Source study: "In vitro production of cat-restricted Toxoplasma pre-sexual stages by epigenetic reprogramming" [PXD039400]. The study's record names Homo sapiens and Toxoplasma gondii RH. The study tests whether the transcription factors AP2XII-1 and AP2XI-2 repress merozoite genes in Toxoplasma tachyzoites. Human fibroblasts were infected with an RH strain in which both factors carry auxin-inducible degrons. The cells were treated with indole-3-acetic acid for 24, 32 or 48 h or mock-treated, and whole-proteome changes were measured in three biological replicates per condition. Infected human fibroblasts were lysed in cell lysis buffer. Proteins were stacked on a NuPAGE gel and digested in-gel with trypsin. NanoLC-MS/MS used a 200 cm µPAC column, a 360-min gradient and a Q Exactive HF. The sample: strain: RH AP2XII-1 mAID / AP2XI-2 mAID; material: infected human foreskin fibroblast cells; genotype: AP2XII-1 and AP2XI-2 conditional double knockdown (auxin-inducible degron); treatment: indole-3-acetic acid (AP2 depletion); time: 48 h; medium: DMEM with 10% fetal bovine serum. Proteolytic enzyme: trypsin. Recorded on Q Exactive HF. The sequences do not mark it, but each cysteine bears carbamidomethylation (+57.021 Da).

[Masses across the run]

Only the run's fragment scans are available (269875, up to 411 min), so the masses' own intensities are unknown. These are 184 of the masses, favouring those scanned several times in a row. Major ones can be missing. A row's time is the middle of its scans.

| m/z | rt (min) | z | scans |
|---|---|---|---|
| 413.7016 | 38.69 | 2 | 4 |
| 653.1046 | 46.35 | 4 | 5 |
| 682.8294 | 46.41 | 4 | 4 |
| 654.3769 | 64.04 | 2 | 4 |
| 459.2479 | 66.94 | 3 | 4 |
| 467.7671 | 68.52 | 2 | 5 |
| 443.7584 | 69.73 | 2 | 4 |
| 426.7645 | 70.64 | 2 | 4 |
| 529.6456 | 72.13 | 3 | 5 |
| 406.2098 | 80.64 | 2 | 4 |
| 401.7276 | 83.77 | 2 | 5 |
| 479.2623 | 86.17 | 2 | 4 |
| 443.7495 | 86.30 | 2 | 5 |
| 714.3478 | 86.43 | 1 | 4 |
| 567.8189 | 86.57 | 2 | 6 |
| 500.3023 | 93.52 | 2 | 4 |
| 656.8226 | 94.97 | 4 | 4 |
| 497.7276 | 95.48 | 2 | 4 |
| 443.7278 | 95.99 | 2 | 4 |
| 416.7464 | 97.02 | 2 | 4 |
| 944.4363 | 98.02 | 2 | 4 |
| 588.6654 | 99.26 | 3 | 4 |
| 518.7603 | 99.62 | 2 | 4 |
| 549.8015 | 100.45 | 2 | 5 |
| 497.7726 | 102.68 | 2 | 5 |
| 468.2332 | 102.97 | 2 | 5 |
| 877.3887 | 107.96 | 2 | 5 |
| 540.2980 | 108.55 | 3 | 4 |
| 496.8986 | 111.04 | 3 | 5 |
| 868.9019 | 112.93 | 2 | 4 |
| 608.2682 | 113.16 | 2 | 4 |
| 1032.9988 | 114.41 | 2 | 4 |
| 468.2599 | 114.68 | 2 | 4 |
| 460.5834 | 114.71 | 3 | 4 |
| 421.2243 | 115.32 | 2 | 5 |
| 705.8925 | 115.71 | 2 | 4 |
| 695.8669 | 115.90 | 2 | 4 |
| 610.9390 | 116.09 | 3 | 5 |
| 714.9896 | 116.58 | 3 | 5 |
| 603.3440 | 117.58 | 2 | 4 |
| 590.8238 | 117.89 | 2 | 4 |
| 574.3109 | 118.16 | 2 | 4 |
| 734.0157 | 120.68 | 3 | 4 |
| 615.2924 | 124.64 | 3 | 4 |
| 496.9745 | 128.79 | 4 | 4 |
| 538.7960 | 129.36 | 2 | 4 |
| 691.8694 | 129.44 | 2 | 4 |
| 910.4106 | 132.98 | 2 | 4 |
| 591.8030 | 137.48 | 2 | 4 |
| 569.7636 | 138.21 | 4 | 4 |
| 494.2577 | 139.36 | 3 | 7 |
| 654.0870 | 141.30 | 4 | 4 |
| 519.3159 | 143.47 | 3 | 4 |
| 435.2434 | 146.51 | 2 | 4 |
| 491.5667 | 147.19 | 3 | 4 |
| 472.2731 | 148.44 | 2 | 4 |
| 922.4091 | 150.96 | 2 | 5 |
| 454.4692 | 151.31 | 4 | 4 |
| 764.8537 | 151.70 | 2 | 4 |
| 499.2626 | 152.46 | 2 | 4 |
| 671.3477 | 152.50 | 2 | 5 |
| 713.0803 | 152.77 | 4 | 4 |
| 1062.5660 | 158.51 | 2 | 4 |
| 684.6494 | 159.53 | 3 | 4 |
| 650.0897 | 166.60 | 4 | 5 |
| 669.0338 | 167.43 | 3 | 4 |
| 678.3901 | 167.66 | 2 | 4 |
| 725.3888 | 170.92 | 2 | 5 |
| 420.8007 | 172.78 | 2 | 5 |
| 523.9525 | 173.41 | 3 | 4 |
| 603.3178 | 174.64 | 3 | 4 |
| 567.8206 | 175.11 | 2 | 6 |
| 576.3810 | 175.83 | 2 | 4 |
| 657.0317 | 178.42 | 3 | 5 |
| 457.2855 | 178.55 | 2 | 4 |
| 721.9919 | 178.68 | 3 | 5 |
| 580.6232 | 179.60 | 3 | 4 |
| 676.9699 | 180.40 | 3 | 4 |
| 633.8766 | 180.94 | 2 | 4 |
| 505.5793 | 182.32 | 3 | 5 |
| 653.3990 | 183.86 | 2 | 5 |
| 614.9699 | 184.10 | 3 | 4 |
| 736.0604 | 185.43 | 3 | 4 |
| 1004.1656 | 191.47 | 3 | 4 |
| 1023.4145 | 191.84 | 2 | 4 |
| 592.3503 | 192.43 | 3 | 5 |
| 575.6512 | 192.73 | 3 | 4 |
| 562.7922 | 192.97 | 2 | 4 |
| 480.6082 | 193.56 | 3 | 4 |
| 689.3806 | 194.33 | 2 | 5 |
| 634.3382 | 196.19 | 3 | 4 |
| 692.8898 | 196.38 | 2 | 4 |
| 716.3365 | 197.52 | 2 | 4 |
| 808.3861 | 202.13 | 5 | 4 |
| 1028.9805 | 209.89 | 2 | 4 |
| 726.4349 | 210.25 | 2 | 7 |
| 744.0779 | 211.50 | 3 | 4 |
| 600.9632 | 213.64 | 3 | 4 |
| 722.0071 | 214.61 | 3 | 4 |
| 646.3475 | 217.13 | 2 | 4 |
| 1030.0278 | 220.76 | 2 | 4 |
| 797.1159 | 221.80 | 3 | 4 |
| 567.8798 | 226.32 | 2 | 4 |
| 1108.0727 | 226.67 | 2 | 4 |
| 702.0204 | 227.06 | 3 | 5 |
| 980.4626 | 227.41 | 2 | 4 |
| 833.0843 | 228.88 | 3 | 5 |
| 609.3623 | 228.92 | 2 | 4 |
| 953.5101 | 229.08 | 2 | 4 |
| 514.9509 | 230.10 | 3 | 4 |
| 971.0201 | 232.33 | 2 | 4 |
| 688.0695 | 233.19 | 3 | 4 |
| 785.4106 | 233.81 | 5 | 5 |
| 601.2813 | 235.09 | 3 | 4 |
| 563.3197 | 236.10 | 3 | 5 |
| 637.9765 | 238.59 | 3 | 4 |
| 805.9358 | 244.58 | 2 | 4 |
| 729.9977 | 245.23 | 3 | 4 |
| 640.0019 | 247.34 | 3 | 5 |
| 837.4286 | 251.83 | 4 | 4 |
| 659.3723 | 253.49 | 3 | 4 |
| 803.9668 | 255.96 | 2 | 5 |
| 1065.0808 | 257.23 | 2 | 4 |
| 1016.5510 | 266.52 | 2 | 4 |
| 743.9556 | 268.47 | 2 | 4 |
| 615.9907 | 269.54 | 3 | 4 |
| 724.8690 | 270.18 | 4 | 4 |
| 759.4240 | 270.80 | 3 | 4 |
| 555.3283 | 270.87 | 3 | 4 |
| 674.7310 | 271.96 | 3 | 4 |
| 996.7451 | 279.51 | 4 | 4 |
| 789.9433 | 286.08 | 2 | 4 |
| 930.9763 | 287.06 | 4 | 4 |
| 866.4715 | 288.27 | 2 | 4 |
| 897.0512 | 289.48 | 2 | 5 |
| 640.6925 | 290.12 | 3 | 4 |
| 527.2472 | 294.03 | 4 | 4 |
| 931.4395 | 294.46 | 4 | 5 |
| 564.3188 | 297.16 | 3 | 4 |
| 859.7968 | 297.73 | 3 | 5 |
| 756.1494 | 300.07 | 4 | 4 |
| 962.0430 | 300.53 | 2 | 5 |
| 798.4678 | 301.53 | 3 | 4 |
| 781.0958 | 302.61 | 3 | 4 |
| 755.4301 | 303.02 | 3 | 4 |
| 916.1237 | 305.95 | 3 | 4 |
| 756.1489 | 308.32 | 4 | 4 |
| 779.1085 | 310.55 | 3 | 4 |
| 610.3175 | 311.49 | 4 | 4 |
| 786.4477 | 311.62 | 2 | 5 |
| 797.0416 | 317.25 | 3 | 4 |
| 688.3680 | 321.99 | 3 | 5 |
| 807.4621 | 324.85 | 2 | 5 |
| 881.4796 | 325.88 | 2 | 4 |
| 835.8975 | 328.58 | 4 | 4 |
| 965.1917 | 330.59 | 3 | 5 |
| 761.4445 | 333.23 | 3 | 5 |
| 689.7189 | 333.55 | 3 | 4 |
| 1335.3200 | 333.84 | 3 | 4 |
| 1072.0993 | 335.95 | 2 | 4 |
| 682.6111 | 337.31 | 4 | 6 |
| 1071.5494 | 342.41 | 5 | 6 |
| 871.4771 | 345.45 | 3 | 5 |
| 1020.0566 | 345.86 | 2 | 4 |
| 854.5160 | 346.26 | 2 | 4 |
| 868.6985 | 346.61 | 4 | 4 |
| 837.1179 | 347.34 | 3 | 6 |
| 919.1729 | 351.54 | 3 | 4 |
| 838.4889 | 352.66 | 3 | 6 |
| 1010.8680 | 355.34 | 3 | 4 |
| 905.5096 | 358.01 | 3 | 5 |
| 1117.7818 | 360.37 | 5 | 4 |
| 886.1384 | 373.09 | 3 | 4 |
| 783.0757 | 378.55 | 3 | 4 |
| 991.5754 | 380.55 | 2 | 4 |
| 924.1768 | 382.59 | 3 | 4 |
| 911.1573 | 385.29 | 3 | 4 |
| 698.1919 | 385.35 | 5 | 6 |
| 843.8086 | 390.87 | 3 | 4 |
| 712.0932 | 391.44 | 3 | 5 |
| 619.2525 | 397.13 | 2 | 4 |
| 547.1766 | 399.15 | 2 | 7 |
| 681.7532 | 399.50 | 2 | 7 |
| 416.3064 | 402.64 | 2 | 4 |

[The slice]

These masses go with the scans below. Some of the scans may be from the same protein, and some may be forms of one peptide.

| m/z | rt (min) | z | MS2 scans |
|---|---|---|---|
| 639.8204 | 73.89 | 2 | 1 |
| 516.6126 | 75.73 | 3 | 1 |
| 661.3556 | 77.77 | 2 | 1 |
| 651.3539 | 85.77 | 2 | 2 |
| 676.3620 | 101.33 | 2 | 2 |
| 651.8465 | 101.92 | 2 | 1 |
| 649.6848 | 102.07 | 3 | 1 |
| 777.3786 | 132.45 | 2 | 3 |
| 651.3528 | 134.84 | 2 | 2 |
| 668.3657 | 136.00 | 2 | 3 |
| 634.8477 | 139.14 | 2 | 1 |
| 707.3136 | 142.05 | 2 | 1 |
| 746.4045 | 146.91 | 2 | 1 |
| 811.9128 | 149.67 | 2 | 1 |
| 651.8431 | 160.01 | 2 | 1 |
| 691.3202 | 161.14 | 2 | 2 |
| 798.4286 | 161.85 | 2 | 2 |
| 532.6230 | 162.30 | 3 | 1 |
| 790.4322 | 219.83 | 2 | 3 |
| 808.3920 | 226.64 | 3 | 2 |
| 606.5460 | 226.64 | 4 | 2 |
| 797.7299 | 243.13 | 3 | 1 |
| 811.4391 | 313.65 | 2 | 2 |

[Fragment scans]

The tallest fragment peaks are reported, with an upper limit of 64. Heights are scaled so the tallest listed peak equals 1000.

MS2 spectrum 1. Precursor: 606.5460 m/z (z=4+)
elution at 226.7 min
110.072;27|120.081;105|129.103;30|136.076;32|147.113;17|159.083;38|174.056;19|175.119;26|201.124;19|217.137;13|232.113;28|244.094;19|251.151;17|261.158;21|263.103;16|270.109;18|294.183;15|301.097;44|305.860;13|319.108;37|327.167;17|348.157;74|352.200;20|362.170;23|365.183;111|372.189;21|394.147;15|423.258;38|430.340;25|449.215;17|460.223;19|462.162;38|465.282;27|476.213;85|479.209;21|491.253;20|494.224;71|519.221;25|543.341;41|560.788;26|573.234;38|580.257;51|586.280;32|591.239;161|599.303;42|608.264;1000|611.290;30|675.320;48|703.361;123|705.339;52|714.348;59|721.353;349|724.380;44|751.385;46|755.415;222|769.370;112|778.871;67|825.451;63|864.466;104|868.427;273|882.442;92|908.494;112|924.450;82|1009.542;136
Assigned peaks: y1 +K = 147.113, y2 +W(diox) = 365.183, y3 +E = 494.224, y4 +N = 608.264, y5 +L = 721.353, y6 +F = 868.427, b3 +GTC = 319.108, b5 +VT = 519.221, b7 +LH = 769.370, b8 +L = 882.442, y1-18 = 129.103, y2-17 = 348.157, y3-18 = 476.213, y4-17 = 591.239, b3-18 = 301.097, b13-17^2+ = 705.339, int(VT) = 201.124, int(NE) = 244.094, int(LH) = 251.151, int(FL) = 261.158, int(TLH) = 352.200, int(NEW(diox)) = 462.162, int(TLHL) = 465.282, int(TEFL) = 491.253, Imm-H = 110.072, Imm-F = 120.081
Best match: GTCVTLHLKEDATEFLNEW(diox)K (90%)

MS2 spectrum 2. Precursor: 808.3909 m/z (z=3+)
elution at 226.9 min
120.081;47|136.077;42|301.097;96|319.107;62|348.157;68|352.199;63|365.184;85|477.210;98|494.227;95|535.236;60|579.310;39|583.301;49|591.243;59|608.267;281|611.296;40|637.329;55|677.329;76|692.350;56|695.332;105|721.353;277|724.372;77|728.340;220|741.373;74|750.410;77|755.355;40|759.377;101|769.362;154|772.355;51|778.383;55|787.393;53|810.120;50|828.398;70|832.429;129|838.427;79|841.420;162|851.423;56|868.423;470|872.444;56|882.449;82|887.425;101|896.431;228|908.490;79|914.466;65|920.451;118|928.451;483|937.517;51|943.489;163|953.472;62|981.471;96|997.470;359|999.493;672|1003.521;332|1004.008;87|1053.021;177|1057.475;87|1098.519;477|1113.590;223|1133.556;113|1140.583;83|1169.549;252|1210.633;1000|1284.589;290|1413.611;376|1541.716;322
The same neutral mass as scan 1, at another charge and at about the same time. Shared peaks include that scan's b3, b7, b8, y2, y3, y4, y5 and y6.
Assigned peaks: y2 +W(diox)K = 365.184, y3 +E = 494.227, y4 +N = 608.267, y5 +L = 721.353, y6 +F = 868.423, y7 +E = 997.470, y8 +T = 1098.519, y9 +A = 1169.549, y10 +D = 1284.589, y11 +E = 1413.611, y12 +K = 1541.716, y14^2+ +HL = 896.431, y17^2+ +VTL = 1053.021, b3 +GTC = 319.107, b7 = 769.362, b8 +L = 882.449, b14^2+ = 778.383, y2-17 = 348.157, y4-17 = 591.243, y14-18^2+ = 887.425, b3-18 = 301.097, a7 = 741.373, int(TLH) = 352.199, Imm-F = 120.081
Best match: GTCVTLHLKEDATEFLNEW(diox)K (90%)

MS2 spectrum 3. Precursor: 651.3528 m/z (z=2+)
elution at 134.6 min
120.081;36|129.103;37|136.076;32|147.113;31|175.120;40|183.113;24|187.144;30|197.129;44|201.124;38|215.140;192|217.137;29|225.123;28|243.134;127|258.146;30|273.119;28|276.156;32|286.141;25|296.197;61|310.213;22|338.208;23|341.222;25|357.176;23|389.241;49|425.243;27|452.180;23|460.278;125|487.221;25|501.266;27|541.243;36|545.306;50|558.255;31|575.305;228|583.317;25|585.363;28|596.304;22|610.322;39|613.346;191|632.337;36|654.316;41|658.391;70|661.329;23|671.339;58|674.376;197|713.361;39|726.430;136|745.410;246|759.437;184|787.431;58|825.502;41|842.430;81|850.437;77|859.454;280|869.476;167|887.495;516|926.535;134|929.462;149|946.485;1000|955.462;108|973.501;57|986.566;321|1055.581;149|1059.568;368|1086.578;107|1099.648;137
Assigned peaks: y1 +K = 147.113, y2 +E = 276.156, y3 +L = 389.241, y4 +A = 460.278, y5 +D = 575.305, y6 +V = 674.376, y7 +A = 745.410, y8 +N = 859.454, y9 +S = 946.485, y10 +I = 1059.568, b2 +EL = 243.134, b8 = 842.430, y1-18 = 129.103, y2-18 = 258.146, y9-17 = 929.462, b2-18 = 225.123, b3-18 = 338.208, b4-18 = 425.243, b6-18 = 610.322, a2 = 215.140, int(IS-18) = 183.113, int(IS) = 201.124, int(SNA) = 273.119, int(AVD) = 286.141, int(AVDA) = 357.176
Best match: ELISNAVDALEK (99%)

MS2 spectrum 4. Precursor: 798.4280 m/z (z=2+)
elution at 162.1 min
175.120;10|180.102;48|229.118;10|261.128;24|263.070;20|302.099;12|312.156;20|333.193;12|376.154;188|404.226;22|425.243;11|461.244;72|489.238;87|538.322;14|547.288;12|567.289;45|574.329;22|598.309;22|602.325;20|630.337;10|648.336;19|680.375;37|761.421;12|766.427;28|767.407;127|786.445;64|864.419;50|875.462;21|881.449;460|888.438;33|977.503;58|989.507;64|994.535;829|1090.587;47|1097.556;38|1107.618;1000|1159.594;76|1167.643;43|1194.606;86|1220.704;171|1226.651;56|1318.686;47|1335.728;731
Assigned peaks: y1 +R = 175.120, y3 +TQ = 404.226, y4 +Y = 567.289, y5 +L = 680.375, y6 +S = 767.407, y7 +N = 881.449, y8 +I = 994.535, y9 +I = 1107.618, y10 +I = 1220.704, y11 +D = 1335.728, b2 +LM(ox) = 261.128, b3 +D = 376.154, b4 +I = 489.238, b5 +I = 602.325, y7-17 = 864.419, y8-17 = 977.503, y9-17 = 1090.587, b3-64 = 312.156, b4-64 = 425.243, b5-64 = 538.322, a4 = 461.244, a5 = 574.329, prec-64^2+ = 766.427, int(DI) = 229.118, int(M(ox)D) = 263.070
Best match: LM(ox)DIIINSLYTQR (99%)

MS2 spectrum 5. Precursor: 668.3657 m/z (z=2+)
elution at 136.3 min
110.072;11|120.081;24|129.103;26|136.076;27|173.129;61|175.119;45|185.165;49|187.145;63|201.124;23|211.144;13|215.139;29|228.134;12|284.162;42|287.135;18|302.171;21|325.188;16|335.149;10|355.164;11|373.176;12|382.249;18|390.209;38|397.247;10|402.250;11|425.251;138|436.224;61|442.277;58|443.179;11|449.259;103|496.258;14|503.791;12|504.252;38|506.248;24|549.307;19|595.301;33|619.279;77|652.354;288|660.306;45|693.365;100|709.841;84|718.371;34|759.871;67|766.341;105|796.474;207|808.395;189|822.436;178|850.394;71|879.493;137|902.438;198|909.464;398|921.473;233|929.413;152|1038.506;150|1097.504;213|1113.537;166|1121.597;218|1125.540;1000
Assigned peaks: y4 = 436.224, y5 +I = 549.307, y7 +SG = 693.365, y8 +D = 808.395, y9 +I = 921.473, y11 +SI = 1121.597, b2 +TL = 215.139, b3 +S = 302.171, y1-18 = 129.103, b3-18 = 284.162, b4-18 = 397.247, a2 = 187.145
Best match: TLSIIDSGIGMTK (99%)

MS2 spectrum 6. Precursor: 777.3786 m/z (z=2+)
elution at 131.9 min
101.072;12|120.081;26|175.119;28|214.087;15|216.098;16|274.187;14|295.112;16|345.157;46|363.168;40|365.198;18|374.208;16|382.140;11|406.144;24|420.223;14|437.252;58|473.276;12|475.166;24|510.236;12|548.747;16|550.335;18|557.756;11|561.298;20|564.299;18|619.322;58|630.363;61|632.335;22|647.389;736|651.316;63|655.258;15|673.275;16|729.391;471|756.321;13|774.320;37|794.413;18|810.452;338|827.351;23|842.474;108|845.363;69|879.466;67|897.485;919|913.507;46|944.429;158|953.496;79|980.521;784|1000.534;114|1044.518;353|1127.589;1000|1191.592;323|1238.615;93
Assigned peaks: y1 +R = 175.119, y2 +V = 274.187, y3 +Y = 437.252, y4 +I = 550.335, y5 +P = 647.389, y6 +Y = 810.452, y7 +S = 897.485, y8 +M(ox) = 1044.518, y9 +F = 1191.592, b3 +FSQ = 363.168, b4 +F = 510.236, y3-17 = 420.223, y5-17 = 630.363, y7-18 = 879.466, y8-64 = 980.521, y9-64 = 1127.589, y10-18^2+ = 651.316, b3-18 = 345.157, int(SQ) = 216.098, int(FM(ox)) = 295.112, int(YPI) = 374.208, int(PIYV) = 473.276, Imm-Q = 101.072, Imm-F = 120.081
Best match: FSQFM(ox)SYPIYVR (99%)
Another precursor seems to contribute: FDCHLTAVSTEASALPASVAER, 3+, precursor 778.05. Ions: y5 = 561.298, y6 = 632.335, b5 = 673.275, y7 = 729.391, b6 = 774.320, y8 = 842.474, b7 = 845.363, y9 = 913.507, b8 = 944.429

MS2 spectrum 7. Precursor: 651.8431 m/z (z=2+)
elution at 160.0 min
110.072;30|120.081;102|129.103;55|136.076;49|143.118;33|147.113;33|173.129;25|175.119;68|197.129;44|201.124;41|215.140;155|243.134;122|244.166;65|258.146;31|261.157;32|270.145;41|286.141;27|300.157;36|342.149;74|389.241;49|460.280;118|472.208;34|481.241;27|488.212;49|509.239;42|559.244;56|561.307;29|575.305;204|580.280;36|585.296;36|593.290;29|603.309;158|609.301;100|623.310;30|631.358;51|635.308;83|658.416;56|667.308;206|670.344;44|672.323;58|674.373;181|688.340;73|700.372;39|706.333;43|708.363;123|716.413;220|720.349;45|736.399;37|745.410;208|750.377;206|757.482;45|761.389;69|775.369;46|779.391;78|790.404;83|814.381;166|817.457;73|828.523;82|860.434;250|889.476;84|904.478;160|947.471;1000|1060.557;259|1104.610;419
Against scan 3, this peptide measures about 0.98 Da heavier. The peaks in common include scan 3's b2, y1, y3, y4, y5, y6 and y7. Moved by the same mass: that scan's y8 to 860.434, y9 to 947.471, y10 to 1060.557.
Assigned peaks: y1 +K = 147.113, y3 +LE = 389.241, y4 +A = 460.280, y5 +D = 575.305, y6 +V = 674.373, y7 +A = 745.410, y8 +N(deam) = 860.434, y9 +S = 947.471, y10 +I = 1060.557, b2 +EL = 243.134, y1-18 = 129.103, y2-18 = 258.146, a2 = 215.140, int(N(deam)AV) = 286.141, int(DAL) = 300.157
Best match: ELISN(deam)AVDALEK (99%)

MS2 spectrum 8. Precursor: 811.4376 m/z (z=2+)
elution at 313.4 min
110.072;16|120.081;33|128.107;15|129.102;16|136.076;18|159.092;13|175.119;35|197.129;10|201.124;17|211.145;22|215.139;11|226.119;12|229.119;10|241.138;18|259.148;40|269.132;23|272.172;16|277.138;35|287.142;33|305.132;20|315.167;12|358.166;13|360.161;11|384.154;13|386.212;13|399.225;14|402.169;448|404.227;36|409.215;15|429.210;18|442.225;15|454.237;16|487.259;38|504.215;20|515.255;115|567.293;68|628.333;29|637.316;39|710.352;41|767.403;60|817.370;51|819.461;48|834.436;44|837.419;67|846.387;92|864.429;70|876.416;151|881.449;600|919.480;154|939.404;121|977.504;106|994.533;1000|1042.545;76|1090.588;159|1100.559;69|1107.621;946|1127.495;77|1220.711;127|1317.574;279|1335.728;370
Compared with scan 4, the neutral mass is about 26.02 Da heavier. Recurring here: that scan's y3, y4, y6, y7, y8, y9, y10 and y11. Shifted by that mass: that scan's b2 to 287.142, b3 to 402.169, b4 to 515.255, b5 to 628.333.
Assigned peaks: y1 +R = 175.119, y3 +TQ = 404.227, y4 +Y = 567.293, y6 +SL = 767.403, y7 +N = 881.449, y8 +I = 994.533, y9 +I = 1107.621, y10 +I = 1220.711, y11 +D = 1335.728, b2 +(+26)-LM(ox) = 287.142, b3 +D = 402.169, b4 +I = 515.255, b5 +I = 628.333, y3-18 = 386.212, y7-17 = 864.429, y8-17 = 977.504, y9-17 = 1090.588, b2-18 = 269.132, b3-18 = 384.154, a2 = 259.148, a4 = 487.259, int(SL) = 201.124, int(DI) = 229.119, int(INS) = 315.167, Imm-Y = 136.076
Best match: (+26)-LM(ox)DIIINSLYTQR (85%)

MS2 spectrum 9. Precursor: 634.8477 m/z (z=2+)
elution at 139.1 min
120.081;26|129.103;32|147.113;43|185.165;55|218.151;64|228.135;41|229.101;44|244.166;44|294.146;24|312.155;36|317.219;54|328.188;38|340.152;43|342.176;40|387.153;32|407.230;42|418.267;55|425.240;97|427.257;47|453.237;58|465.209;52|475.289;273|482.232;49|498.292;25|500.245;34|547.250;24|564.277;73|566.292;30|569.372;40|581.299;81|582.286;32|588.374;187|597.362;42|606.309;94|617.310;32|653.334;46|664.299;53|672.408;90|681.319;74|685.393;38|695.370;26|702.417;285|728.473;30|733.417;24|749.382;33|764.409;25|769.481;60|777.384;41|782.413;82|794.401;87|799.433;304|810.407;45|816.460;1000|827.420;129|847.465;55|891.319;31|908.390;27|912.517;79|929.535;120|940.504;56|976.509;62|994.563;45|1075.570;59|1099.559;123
Assigned peaks: y1 +K = 147.113, y2 +A = 218.151, y3 +V = 317.219, y4 +T = 418.267, y5 +G = 475.289, y6 +L = 588.374, y7 +N = 702.417, y8 +N = 816.460, y9 +I = 929.535, b3 +(pyro)-QDL = 340.152, b4 +I = 453.237, b6 +NN = 681.319, b7 +L = 794.401, y1-18 = 129.103, y7-17 = 685.393, y8-17 = 799.433, y9-17 = 912.517, b6-17 = 664.299, b7-17 = 777.384, a3 = 312.155, a4 = 425.240, int(IN) = 228.135, int(INN) = 342.176
Best match: (pyro)-QDLINNLGTVAK (99%)

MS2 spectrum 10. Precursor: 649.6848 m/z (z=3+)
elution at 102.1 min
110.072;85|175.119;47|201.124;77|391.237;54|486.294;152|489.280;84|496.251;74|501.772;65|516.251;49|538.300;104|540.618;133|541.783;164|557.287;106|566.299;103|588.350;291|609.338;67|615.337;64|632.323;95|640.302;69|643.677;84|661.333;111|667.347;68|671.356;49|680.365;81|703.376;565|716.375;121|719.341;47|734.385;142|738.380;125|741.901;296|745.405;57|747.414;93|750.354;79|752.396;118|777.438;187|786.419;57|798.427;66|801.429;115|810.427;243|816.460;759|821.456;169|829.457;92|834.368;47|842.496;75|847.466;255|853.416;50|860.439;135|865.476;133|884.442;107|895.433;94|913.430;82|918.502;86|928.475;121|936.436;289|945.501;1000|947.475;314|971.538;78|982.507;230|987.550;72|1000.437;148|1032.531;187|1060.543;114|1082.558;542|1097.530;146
Assigned peaks: y7 = 745.405, y8 +N(deam) = 860.439, y9 +S = 947.475, y10 +I = 1060.543, b4 = 489.280, y5-18 = 557.287, y14-18^2+ = 777.438, a2 = 201.124, prec-18^3+ = 643.677
Best match: EVFLRELISN(deam)AVDALEK (40%)

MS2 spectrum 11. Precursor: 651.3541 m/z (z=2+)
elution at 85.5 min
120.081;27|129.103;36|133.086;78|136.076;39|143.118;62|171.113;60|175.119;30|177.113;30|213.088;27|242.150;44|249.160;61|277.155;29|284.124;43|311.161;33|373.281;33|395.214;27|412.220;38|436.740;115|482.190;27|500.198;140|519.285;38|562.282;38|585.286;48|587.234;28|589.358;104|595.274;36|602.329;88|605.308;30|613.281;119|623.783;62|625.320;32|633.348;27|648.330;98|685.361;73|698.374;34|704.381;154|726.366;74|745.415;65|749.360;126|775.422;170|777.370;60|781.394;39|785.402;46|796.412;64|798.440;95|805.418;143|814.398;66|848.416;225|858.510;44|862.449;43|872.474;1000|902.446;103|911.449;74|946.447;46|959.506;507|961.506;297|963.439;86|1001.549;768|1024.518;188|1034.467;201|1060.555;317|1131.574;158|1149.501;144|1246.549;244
Assigned peaks: y3 +LLK = 373.281, y5 +TD = 589.358, y6 +D = 704.381, y7 +A = 775.422, y8 +P = 872.474, y8^2+ = 436.740, y9 +S = 959.506, y10 +T = 1060.555, b2 +GL = 171.113, b3 +A = 242.150, b9 = 814.398, y1-18 = 129.103, b5-18 = 412.220, a2 = 143.118, int(PAD) = 284.124, int(PADTD) = 500.198, int(PADTDL) = 613.281
Best match: GLATSPADTDLLK (99%)

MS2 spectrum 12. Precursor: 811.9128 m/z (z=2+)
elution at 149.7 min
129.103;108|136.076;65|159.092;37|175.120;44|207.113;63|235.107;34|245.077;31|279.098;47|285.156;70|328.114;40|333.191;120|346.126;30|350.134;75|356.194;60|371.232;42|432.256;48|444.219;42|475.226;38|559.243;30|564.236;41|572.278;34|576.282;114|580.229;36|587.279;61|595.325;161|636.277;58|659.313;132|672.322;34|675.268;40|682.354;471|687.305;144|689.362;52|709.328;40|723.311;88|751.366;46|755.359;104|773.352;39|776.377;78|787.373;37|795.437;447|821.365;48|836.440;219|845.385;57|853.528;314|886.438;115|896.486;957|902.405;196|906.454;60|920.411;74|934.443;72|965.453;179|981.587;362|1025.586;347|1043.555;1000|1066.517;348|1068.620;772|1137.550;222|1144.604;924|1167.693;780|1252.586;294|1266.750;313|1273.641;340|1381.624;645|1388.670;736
Assigned peaks: y2 +WK = 333.191, y4 +NE = 576.282, y5 +L = 689.362, y6 +F = 836.440, y8 +TE = 1066.517, y9 +A = 1137.550, y10 +D = 1252.586, y11 +E = 1381.624, y12^2+ +K = 755.359, b3 +LKE = 371.232, b7 = 787.373, b8 +F = 934.443, y1-18 = 129.103, y3-18 = 444.219, y4-17 = 559.243, y5-17 = 672.322, b10-18^2+ = 572.278, a8 = 906.454, Imm-W = 159.092
Best match: LKEDATEFLNEWK (99%)

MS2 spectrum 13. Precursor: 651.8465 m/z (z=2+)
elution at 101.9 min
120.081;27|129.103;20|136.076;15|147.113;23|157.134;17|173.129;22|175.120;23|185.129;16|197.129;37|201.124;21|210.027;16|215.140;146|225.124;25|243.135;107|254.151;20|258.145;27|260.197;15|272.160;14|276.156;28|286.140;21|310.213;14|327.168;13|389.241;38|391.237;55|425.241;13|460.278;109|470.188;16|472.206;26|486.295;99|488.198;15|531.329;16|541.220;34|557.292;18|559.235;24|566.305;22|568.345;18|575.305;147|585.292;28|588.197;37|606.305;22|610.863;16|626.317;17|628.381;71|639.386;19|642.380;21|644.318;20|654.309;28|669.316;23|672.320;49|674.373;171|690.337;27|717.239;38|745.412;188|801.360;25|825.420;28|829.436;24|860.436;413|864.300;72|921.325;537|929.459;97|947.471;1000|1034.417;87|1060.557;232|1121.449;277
The same precursor as scan 7, but 58 min earlier. The peaks in common include that scan's y3, y4, y5, y6, y7, y8, y9 and y10.
Assigned peaks: y1 +K = 147.113, y2 +E = 276.156, y3 +L = 389.241, y4 +A = 460.278, y5 +D = 575.305, y6 +V = 674.373, y7 +A = 745.412, y8 +N(deam) = 860.436, y9 +S = 947.471, y10 +I = 1060.557, b2 +EL = 243.135, y1-18 = 129.103, y2-18 = 258.145, y5-18 = 557.292, y9-18 = 929.459, b2-18 = 225.124, b4-18 = 425.241, a2 = 215.140, int(AL-28) = 157.134, int(IS-28) = 173.129, int(AL) = 185.129, int(IS) = 201.124, int(N(deam)AV) = 286.140
Best match: ELISN(deam)AVDALEK (99%)

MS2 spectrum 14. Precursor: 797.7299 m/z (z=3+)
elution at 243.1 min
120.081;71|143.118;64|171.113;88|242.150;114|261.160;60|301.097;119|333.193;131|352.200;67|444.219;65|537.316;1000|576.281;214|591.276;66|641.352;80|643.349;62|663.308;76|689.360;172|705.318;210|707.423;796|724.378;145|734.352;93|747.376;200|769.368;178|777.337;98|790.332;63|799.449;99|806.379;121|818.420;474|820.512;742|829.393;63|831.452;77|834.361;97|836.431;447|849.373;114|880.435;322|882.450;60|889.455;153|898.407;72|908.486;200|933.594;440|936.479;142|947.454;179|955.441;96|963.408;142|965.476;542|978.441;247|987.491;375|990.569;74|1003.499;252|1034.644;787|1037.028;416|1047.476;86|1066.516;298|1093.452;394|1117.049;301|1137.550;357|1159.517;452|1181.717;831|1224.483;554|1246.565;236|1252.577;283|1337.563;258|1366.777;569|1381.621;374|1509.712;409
Compared with scan 2, this peptide measures about 31.98 Da lighter. Shared peaks include that scan's b7 and b8. Shifted by that mass: that scan's y2 to 333.193, y4 to 576.281, y5 to 689.360, y6 to 836.431, y7 to 965.476.
Assigned peaks: y2 +WK = 333.193, y4 +NE = 576.281, y5 +L = 689.360, y6 +F = 836.431, y7 +E = 965.476, y8 +T = 1066.516, y9 +A = 1137.550, y10 +D = 1252.577, y11 +E = 1381.621, y12 +K = 1509.712, y14^2+ +HL = 880.435, y16^2+ +TL = 987.491, y17^2+ +V = 1037.028, y18^2+ +C = 1117.049, b7 = 769.368, b8 +L = 882.450, y3-18 = 444.219, y6-18 = 818.420, y7-18 = 947.454, b3-18 = 301.097, int(TLH) = 352.200, Imm-F = 120.081
Best match: GTCVTLHLKEDATEFLNEWK (99%)

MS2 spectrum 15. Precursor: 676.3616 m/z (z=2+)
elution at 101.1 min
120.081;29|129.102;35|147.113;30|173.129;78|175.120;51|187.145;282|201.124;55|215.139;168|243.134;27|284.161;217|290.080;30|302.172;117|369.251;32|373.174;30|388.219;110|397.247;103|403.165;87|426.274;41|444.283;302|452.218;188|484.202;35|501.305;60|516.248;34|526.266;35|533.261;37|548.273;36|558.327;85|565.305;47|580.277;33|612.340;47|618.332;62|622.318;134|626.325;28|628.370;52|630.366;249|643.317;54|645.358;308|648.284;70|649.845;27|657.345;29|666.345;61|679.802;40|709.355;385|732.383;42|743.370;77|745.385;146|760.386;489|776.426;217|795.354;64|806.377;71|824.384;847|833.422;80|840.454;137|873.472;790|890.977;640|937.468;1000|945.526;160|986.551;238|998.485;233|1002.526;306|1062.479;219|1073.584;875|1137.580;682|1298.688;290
Relative to scan 5, this peptide measures about 15.99 Da heavier. Recurring here: that scan's b2 and b3. Shifted by that mass: scan 5's y4 to 452.218, y5 to 565.305, y7 to 709.355, y8 to 824.384, y9 to 937.468.
Assigned peaks: y1 +K = 147.113, y4 +GM(ox)T = 452.218, y5 +I = 565.305, y6 +G = 622.318, y7 +S = 709.355, y8 +D = 824.384, y9 +I = 937.468, y11 +SI = 1137.580, b2 +TL = 215.139, b3 +S = 302.172, y1-18 = 129.102, y4-64 = 388.219, y5-64 = 501.305, y5-17 = 548.273, y6-64 = 558.327, y7-64 = 645.358, y8-64 = 760.386, y8-18 = 806.377, y9-64 = 873.472, y10-64 = 986.551, y11-64 = 1073.584, b3-18 = 284.161, b4-18 = 397.247, a2 = 187.145, int(IDSG) = 373.174
Best match: TLSIIDSGIGM(ox)TK (99%)
Another precursor seems to contribute: MSQGSLDWPTVK, 2+, precursor 674.83. Ions: y4 = 444.283, y5 = 630.366, y6 = 745.385, y9 = 1002.526

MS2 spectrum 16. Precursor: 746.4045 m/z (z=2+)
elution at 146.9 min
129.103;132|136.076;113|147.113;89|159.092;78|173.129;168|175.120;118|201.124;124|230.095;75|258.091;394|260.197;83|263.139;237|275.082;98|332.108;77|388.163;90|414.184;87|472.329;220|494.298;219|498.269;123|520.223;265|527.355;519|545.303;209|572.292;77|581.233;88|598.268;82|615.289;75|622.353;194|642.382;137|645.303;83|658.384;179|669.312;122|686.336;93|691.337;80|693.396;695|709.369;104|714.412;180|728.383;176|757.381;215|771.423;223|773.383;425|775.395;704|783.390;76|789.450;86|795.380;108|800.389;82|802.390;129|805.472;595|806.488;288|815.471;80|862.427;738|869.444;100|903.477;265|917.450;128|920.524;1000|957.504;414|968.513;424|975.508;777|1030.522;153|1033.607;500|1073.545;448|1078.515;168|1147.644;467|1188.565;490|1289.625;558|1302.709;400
Assigned peaks: y1 +K = 147.113, y2 +L = 260.197, y4 +AY = 494.298, y5 +Q = 622.353, y6 +A = 693.396, y7 +L = 806.488, y8 +N = 920.524, y9 +L = 1033.607, y10 +N = 1147.644, b5 = 572.292, b6 +N = 686.336, y1-18 = 129.103, y7-17 = 789.450, b6-17 = 669.312, int(CNL) = 388.163, Imm-Y = 136.076
Best match: LACNLNLAQAYLK (99%)

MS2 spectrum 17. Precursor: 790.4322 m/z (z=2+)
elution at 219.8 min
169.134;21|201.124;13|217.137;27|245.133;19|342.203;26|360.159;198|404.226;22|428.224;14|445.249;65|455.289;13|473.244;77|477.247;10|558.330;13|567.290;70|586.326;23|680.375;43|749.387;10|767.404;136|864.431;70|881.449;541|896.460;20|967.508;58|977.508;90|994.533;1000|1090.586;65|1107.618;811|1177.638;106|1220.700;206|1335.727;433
Compared with scan 4, the neutral mass is about 15.99 Da lighter. Shared peaks include that scan's y4, y5, y6, y7, y8, y9, y10 and y11. Moved by the same mass: scan 4's b2 to 245.133, b3 to 360.159, b4 to 473.244, b5 to 586.326.
Assigned peaks: y3 +TQR = 404.226, y4 +Y = 567.290, y5 +L = 680.375, y6 +S = 767.404, y7 +N = 881.449, y8 +I = 994.533, y9 +I = 1107.618, y10 +I = 1220.700, y11 +D = 1335.727, b2 +LM = 245.133, b3 +D = 360.159, b4 +I = 473.244, b5 +I = 586.326, y7-17 = 864.431, y8-17 = 977.508, y9-17 = 1090.586, a2 = 217.137, a4 = 445.249, a5 = 558.330, int(SL) = 201.124, int(DII) = 342.203, int(DIII) = 455.289
Best match: LMDIIINSLYTQR (99%)

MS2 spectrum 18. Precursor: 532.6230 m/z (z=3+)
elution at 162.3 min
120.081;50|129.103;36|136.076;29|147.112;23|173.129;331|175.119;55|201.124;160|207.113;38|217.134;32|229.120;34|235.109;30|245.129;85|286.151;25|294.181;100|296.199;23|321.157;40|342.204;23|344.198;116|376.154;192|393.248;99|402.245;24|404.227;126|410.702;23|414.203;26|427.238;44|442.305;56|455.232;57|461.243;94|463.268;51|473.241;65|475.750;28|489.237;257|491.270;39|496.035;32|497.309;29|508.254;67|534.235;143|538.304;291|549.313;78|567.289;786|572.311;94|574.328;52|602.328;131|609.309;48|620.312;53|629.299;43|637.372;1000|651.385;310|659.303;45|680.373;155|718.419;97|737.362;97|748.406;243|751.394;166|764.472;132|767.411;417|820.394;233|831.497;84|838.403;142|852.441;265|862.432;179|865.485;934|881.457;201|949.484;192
Same neutral mass as scan 4, at another charge and at about the same time. Recurring here: that scan's b4, b5, y1, y3, y4, y5, y6 and y7.
Assigned peaks: y1 +R = 175.119, y3 +TQ = 404.227, y4 +Y = 567.289, y5 +L = 680.373, y6 +S = 767.411, y7 +N = 881.457, b3 +LM(ox)D = 376.154, b4 +I = 489.237, b5 +I = 602.328, y2-17 = 286.151, a4 = 461.243, a5 = 574.328, int(DII) = 342.204, Imm-Y = 136.076
Best match: LM(ox)DIIINSLYTQR (99%)

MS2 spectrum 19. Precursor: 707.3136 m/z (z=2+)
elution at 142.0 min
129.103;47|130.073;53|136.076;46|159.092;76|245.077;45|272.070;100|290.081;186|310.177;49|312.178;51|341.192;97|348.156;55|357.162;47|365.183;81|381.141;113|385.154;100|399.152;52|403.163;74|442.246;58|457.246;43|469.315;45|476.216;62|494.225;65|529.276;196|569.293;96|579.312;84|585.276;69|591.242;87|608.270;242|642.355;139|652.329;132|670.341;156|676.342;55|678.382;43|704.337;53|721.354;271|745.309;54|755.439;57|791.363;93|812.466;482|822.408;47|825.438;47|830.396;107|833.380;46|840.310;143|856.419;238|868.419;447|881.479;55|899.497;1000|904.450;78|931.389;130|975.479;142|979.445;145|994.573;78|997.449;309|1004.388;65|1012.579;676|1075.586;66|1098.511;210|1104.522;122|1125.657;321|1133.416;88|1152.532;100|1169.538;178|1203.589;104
Relative to scan 2, the neutral mass is about 1009.54 Da lighter. The peaks in common include that scan's y2, y3, y4, y5, y6, y8 and y9.
Assigned peaks: y2 +W(diox)K = 365.183, y3 +E = 494.225, y4 +N = 608.270, y5 +L = 721.354, y6 +F = 868.419, y8 +TE = 1098.511, y9 +A = 1169.538, y9^2+ = 585.276, b2 +ED = 245.077, y1-18 = 129.103, y2-17 = 348.156, y3-18 = 476.216, y4-17 = 591.242, y7-18 = 979.445, y9-17 = 1152.532, b4-18 = 399.152, Imm-W = 159.092
Best match: EDATEFLNEW(diox)K (90%)

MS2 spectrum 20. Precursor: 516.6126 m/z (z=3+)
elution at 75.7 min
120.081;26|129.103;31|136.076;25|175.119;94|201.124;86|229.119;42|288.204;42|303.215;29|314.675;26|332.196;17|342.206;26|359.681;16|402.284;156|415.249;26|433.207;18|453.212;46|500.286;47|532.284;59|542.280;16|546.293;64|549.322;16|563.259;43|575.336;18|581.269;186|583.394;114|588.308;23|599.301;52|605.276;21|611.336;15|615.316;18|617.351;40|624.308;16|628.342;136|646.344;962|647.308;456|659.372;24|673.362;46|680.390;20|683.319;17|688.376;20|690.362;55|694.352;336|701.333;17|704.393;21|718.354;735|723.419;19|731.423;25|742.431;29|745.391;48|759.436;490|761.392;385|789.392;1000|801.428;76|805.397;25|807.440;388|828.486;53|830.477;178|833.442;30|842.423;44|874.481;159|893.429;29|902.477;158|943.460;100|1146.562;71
Assigned peaks: y1 +R = 175.119, y2 +K = 303.215, y3 +V = 402.284, y5 +ED = 646.344, y6 +L = 759.436, y7 +A = 830.477, b4 = 532.284, b5 +D = 647.308, b6 +A = 718.354, b6^2+ = 359.681, b7 +A = 789.392, b8 +L = 902.477, y4-17 = 500.286, y5-18 = 628.342, y5-18^2+ = 314.675, b6-17 = 701.333, a6 = 690.362, a7 = 761.392, a8 = 874.481, Imm-F = 120.081
Best match: LRDFDAALEDVKR (99%)

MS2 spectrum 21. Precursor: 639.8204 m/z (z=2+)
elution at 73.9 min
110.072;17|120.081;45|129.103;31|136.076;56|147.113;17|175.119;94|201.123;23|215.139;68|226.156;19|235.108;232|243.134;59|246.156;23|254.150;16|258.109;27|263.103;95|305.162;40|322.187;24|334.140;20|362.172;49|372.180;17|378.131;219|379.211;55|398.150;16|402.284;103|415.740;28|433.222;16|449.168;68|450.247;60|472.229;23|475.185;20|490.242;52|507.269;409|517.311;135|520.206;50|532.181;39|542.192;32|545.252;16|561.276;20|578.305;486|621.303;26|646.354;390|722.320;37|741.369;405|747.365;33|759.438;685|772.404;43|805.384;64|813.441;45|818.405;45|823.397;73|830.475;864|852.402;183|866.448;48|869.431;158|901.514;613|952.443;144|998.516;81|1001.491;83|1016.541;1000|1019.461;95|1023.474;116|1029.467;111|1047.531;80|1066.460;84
Relative to scan 20, this peptide measures about 269.19 Da lighter. Recurring here: scan 20's y1, y3, y5, y6 and y7. Shifted by that mass: scan 20's b6 to 449.168 (b4 here), b7 to 520.206 (b5 here).
Assigned peaks: y1 +R = 175.119, y3 +VK = 402.284, y4 +D = 517.311, y5 +E = 646.354, y6 +L = 759.438, y7 +A = 830.475, y7^2+ = 415.740, y8 +A = 901.514, y9 +D = 1016.541, b2 +DF = 263.103, b3 +D = 378.131, b4 +A = 449.168, b5 +A = 520.206, y7-17 = 813.441, a2 = 235.108, int(LE-28) = 215.139, int(LE) = 243.134, int(DAA) = 258.109, int(FDA) = 334.140, Imm-F = 120.081
Best match: DFDAALEDVKR (99%)

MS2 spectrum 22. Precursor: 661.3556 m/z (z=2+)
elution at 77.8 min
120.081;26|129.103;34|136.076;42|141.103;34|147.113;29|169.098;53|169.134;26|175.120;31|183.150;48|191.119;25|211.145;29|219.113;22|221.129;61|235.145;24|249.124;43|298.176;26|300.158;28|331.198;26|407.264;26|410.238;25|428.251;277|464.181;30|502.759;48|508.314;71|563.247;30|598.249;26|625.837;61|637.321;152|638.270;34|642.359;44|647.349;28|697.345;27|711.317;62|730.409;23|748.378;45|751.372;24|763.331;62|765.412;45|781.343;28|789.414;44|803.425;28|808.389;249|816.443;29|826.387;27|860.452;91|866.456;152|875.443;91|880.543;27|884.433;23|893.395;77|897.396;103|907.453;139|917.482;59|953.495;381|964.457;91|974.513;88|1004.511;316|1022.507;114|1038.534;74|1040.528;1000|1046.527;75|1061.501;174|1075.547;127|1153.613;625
Assigned peaks: y1 +K = 147.113, y3 +FL = 407.264, y4 +T = 508.314, y6 +QE = 765.412, y7 +T = 866.456, y8 +S = 953.495, y9 +S = 1040.528, y10 +L = 1153.613, y11^2+ +P = 625.837, b2 +AP = 169.098, y1-18 = 129.103, a2 = 141.103, int(PL-28) = 183.150, int(PL) = 211.145, int(TF-28) = 221.129, int(TF) = 249.124, int(PLS) = 298.176, Imm-F = 120.081
Best match: APLSSTQETFLK (99%)

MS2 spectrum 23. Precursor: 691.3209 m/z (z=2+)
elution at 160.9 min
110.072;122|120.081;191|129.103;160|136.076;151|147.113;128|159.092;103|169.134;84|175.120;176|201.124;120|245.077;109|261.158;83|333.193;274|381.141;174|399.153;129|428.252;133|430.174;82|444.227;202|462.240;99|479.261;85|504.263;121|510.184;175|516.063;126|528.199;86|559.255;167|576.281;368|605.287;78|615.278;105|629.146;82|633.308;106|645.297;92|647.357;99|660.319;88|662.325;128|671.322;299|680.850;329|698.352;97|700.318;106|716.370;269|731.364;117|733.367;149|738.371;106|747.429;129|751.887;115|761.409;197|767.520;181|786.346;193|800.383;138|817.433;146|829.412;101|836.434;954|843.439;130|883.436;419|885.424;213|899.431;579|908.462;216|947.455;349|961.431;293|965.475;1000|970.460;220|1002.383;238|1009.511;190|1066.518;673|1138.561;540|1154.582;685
Relative to scan 19, this peptide measures about 31.99 Da lighter. Recurring here: scan 19's b2. Shifted by that mass: scan 19's y2 to 333.193, y3 to 462.240, y4 to 576.281, y6 to 836.434, y8 to 1066.518.
Assigned peaks: y1 +K = 147.113, y2 +W = 333.193, y3 +E = 462.240, y4 +N = 576.281, y6 +FL = 836.434, y7 +E = 965.475, y8 +T = 1066.518, b2 +ED = 245.077, y1-18 = 129.103, y3-18 = 444.227, y4-17 = 559.255, b4-18 = 399.153, b5-18 = 528.199, int(NEW) = 430.174, Imm-F = 120.081, Imm-W = 159.092
Best match: EDATEFLNEWK (99%)

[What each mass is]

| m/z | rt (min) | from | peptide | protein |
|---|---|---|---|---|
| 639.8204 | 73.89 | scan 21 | DFDAALEDVKR | DnaK family domain containing protein (A0A125YRM9) |
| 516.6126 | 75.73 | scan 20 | LRDFDAALEDVKR | DnaK family domain containing protein (A0A125YRM9) |
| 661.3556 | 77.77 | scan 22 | APLSSTQETFLK | DnaK family domain containing protein (A0A125YRM9) |
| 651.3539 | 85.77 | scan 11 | GLATSPADTDLLK | DnaK family domain containing protein (A0A125YRM9) |
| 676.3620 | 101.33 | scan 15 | TLSIIDSGIGM(ox)TK | Heat shock protein 90, putative (B9QJS4) |
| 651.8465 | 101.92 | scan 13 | ELISN(deam)AVDALEK | Heat shock protein 90, putative (B9QJS4) |
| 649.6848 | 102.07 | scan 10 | EVFLRELISN(deam)AVDALEK (only a guess) | Heat shock protein 90, putative (B9QJS4), if the peptide is right |
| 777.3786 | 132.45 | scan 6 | FSQFM(ox)SYPIYVR | Heat shock protein 90, putative (B9QJS4) |
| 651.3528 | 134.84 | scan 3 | ELISNAVDALEK | Heat shock protein 90, putative (B9QJS4) |
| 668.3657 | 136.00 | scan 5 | TLSIIDSGIGMTK | Heat shock protein 90, putative (B9QJS4) |
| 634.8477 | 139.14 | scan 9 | (pyro)-QDLINNLGTVAK | Heat shock protein 90, putative (B9QJS4) |
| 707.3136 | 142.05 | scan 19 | EDATEFLNEW(diox)K | Heat shock protein 90, putative (B9QJS4) |
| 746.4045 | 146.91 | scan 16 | LACNLNLAQAYLK | DnaK family domain containing protein (A0A125YRM9) |
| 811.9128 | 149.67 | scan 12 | LKEDATEFLNEWK | Heat shock protein 90, putative (B9QJS4) |
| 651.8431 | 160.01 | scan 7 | ELISN(deam)AVDALEK | Heat shock protein 90, putative (B9QJS4) |
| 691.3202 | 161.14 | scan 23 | EDATEFLNEWK | Heat shock protein 90, putative (B9QJS4) |
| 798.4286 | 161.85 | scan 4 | LM(ox)DIIINSLYTQR | Heat shock protein 90, putative (B9QJS4) |
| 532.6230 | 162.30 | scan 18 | LM(ox)DIIINSLYTQR | Heat shock protein 90, putative (B9QJS4) |
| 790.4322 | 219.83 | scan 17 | LMDIIINSLYTQR | Heat shock protein 90, putative (B9QJS4) |
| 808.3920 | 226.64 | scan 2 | GTCVTLHLKEDATEFLNEW(diox)K | Heat shock protein 90, putative (B9QJS4) |
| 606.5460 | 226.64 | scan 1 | GTCVTLHLKEDATEFLNEW(diox)K | Heat shock protein 90, putative (B9QJS4) |
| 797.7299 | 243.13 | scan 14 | GTCVTLHLKEDATEFLNEWK | Heat shock protein 90, putative (B9QJS4) |
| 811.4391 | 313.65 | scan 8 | (+26)-LM(ox)DIIINSLYTQR | Heat shock protein 90, putative (B9QJS4) |

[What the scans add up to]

- Scans 1, 2, 3, 4, 5, 6, 7, 8, 9, 12, 13, 14, 15, 17, 18, 19 and 23: 8 peptides of Heat shock protein 90, putative (BN1205_104350, B9QJS4, Toxoplasma gondii). These scans cover residues 97-109, 115-126, 156-180, 252-271 and 279-290 of its 847 residues. Scan 10 may belong here too.
- Scans 11, 16, 20, 21 and 22: 5 peptides of DnaK family domain containing protein (BN1205_012935, A0A125YRM9, Toxoplasma gondii). These scans cover residues 715-727, 736-747 and 777-802 of its 827 residues.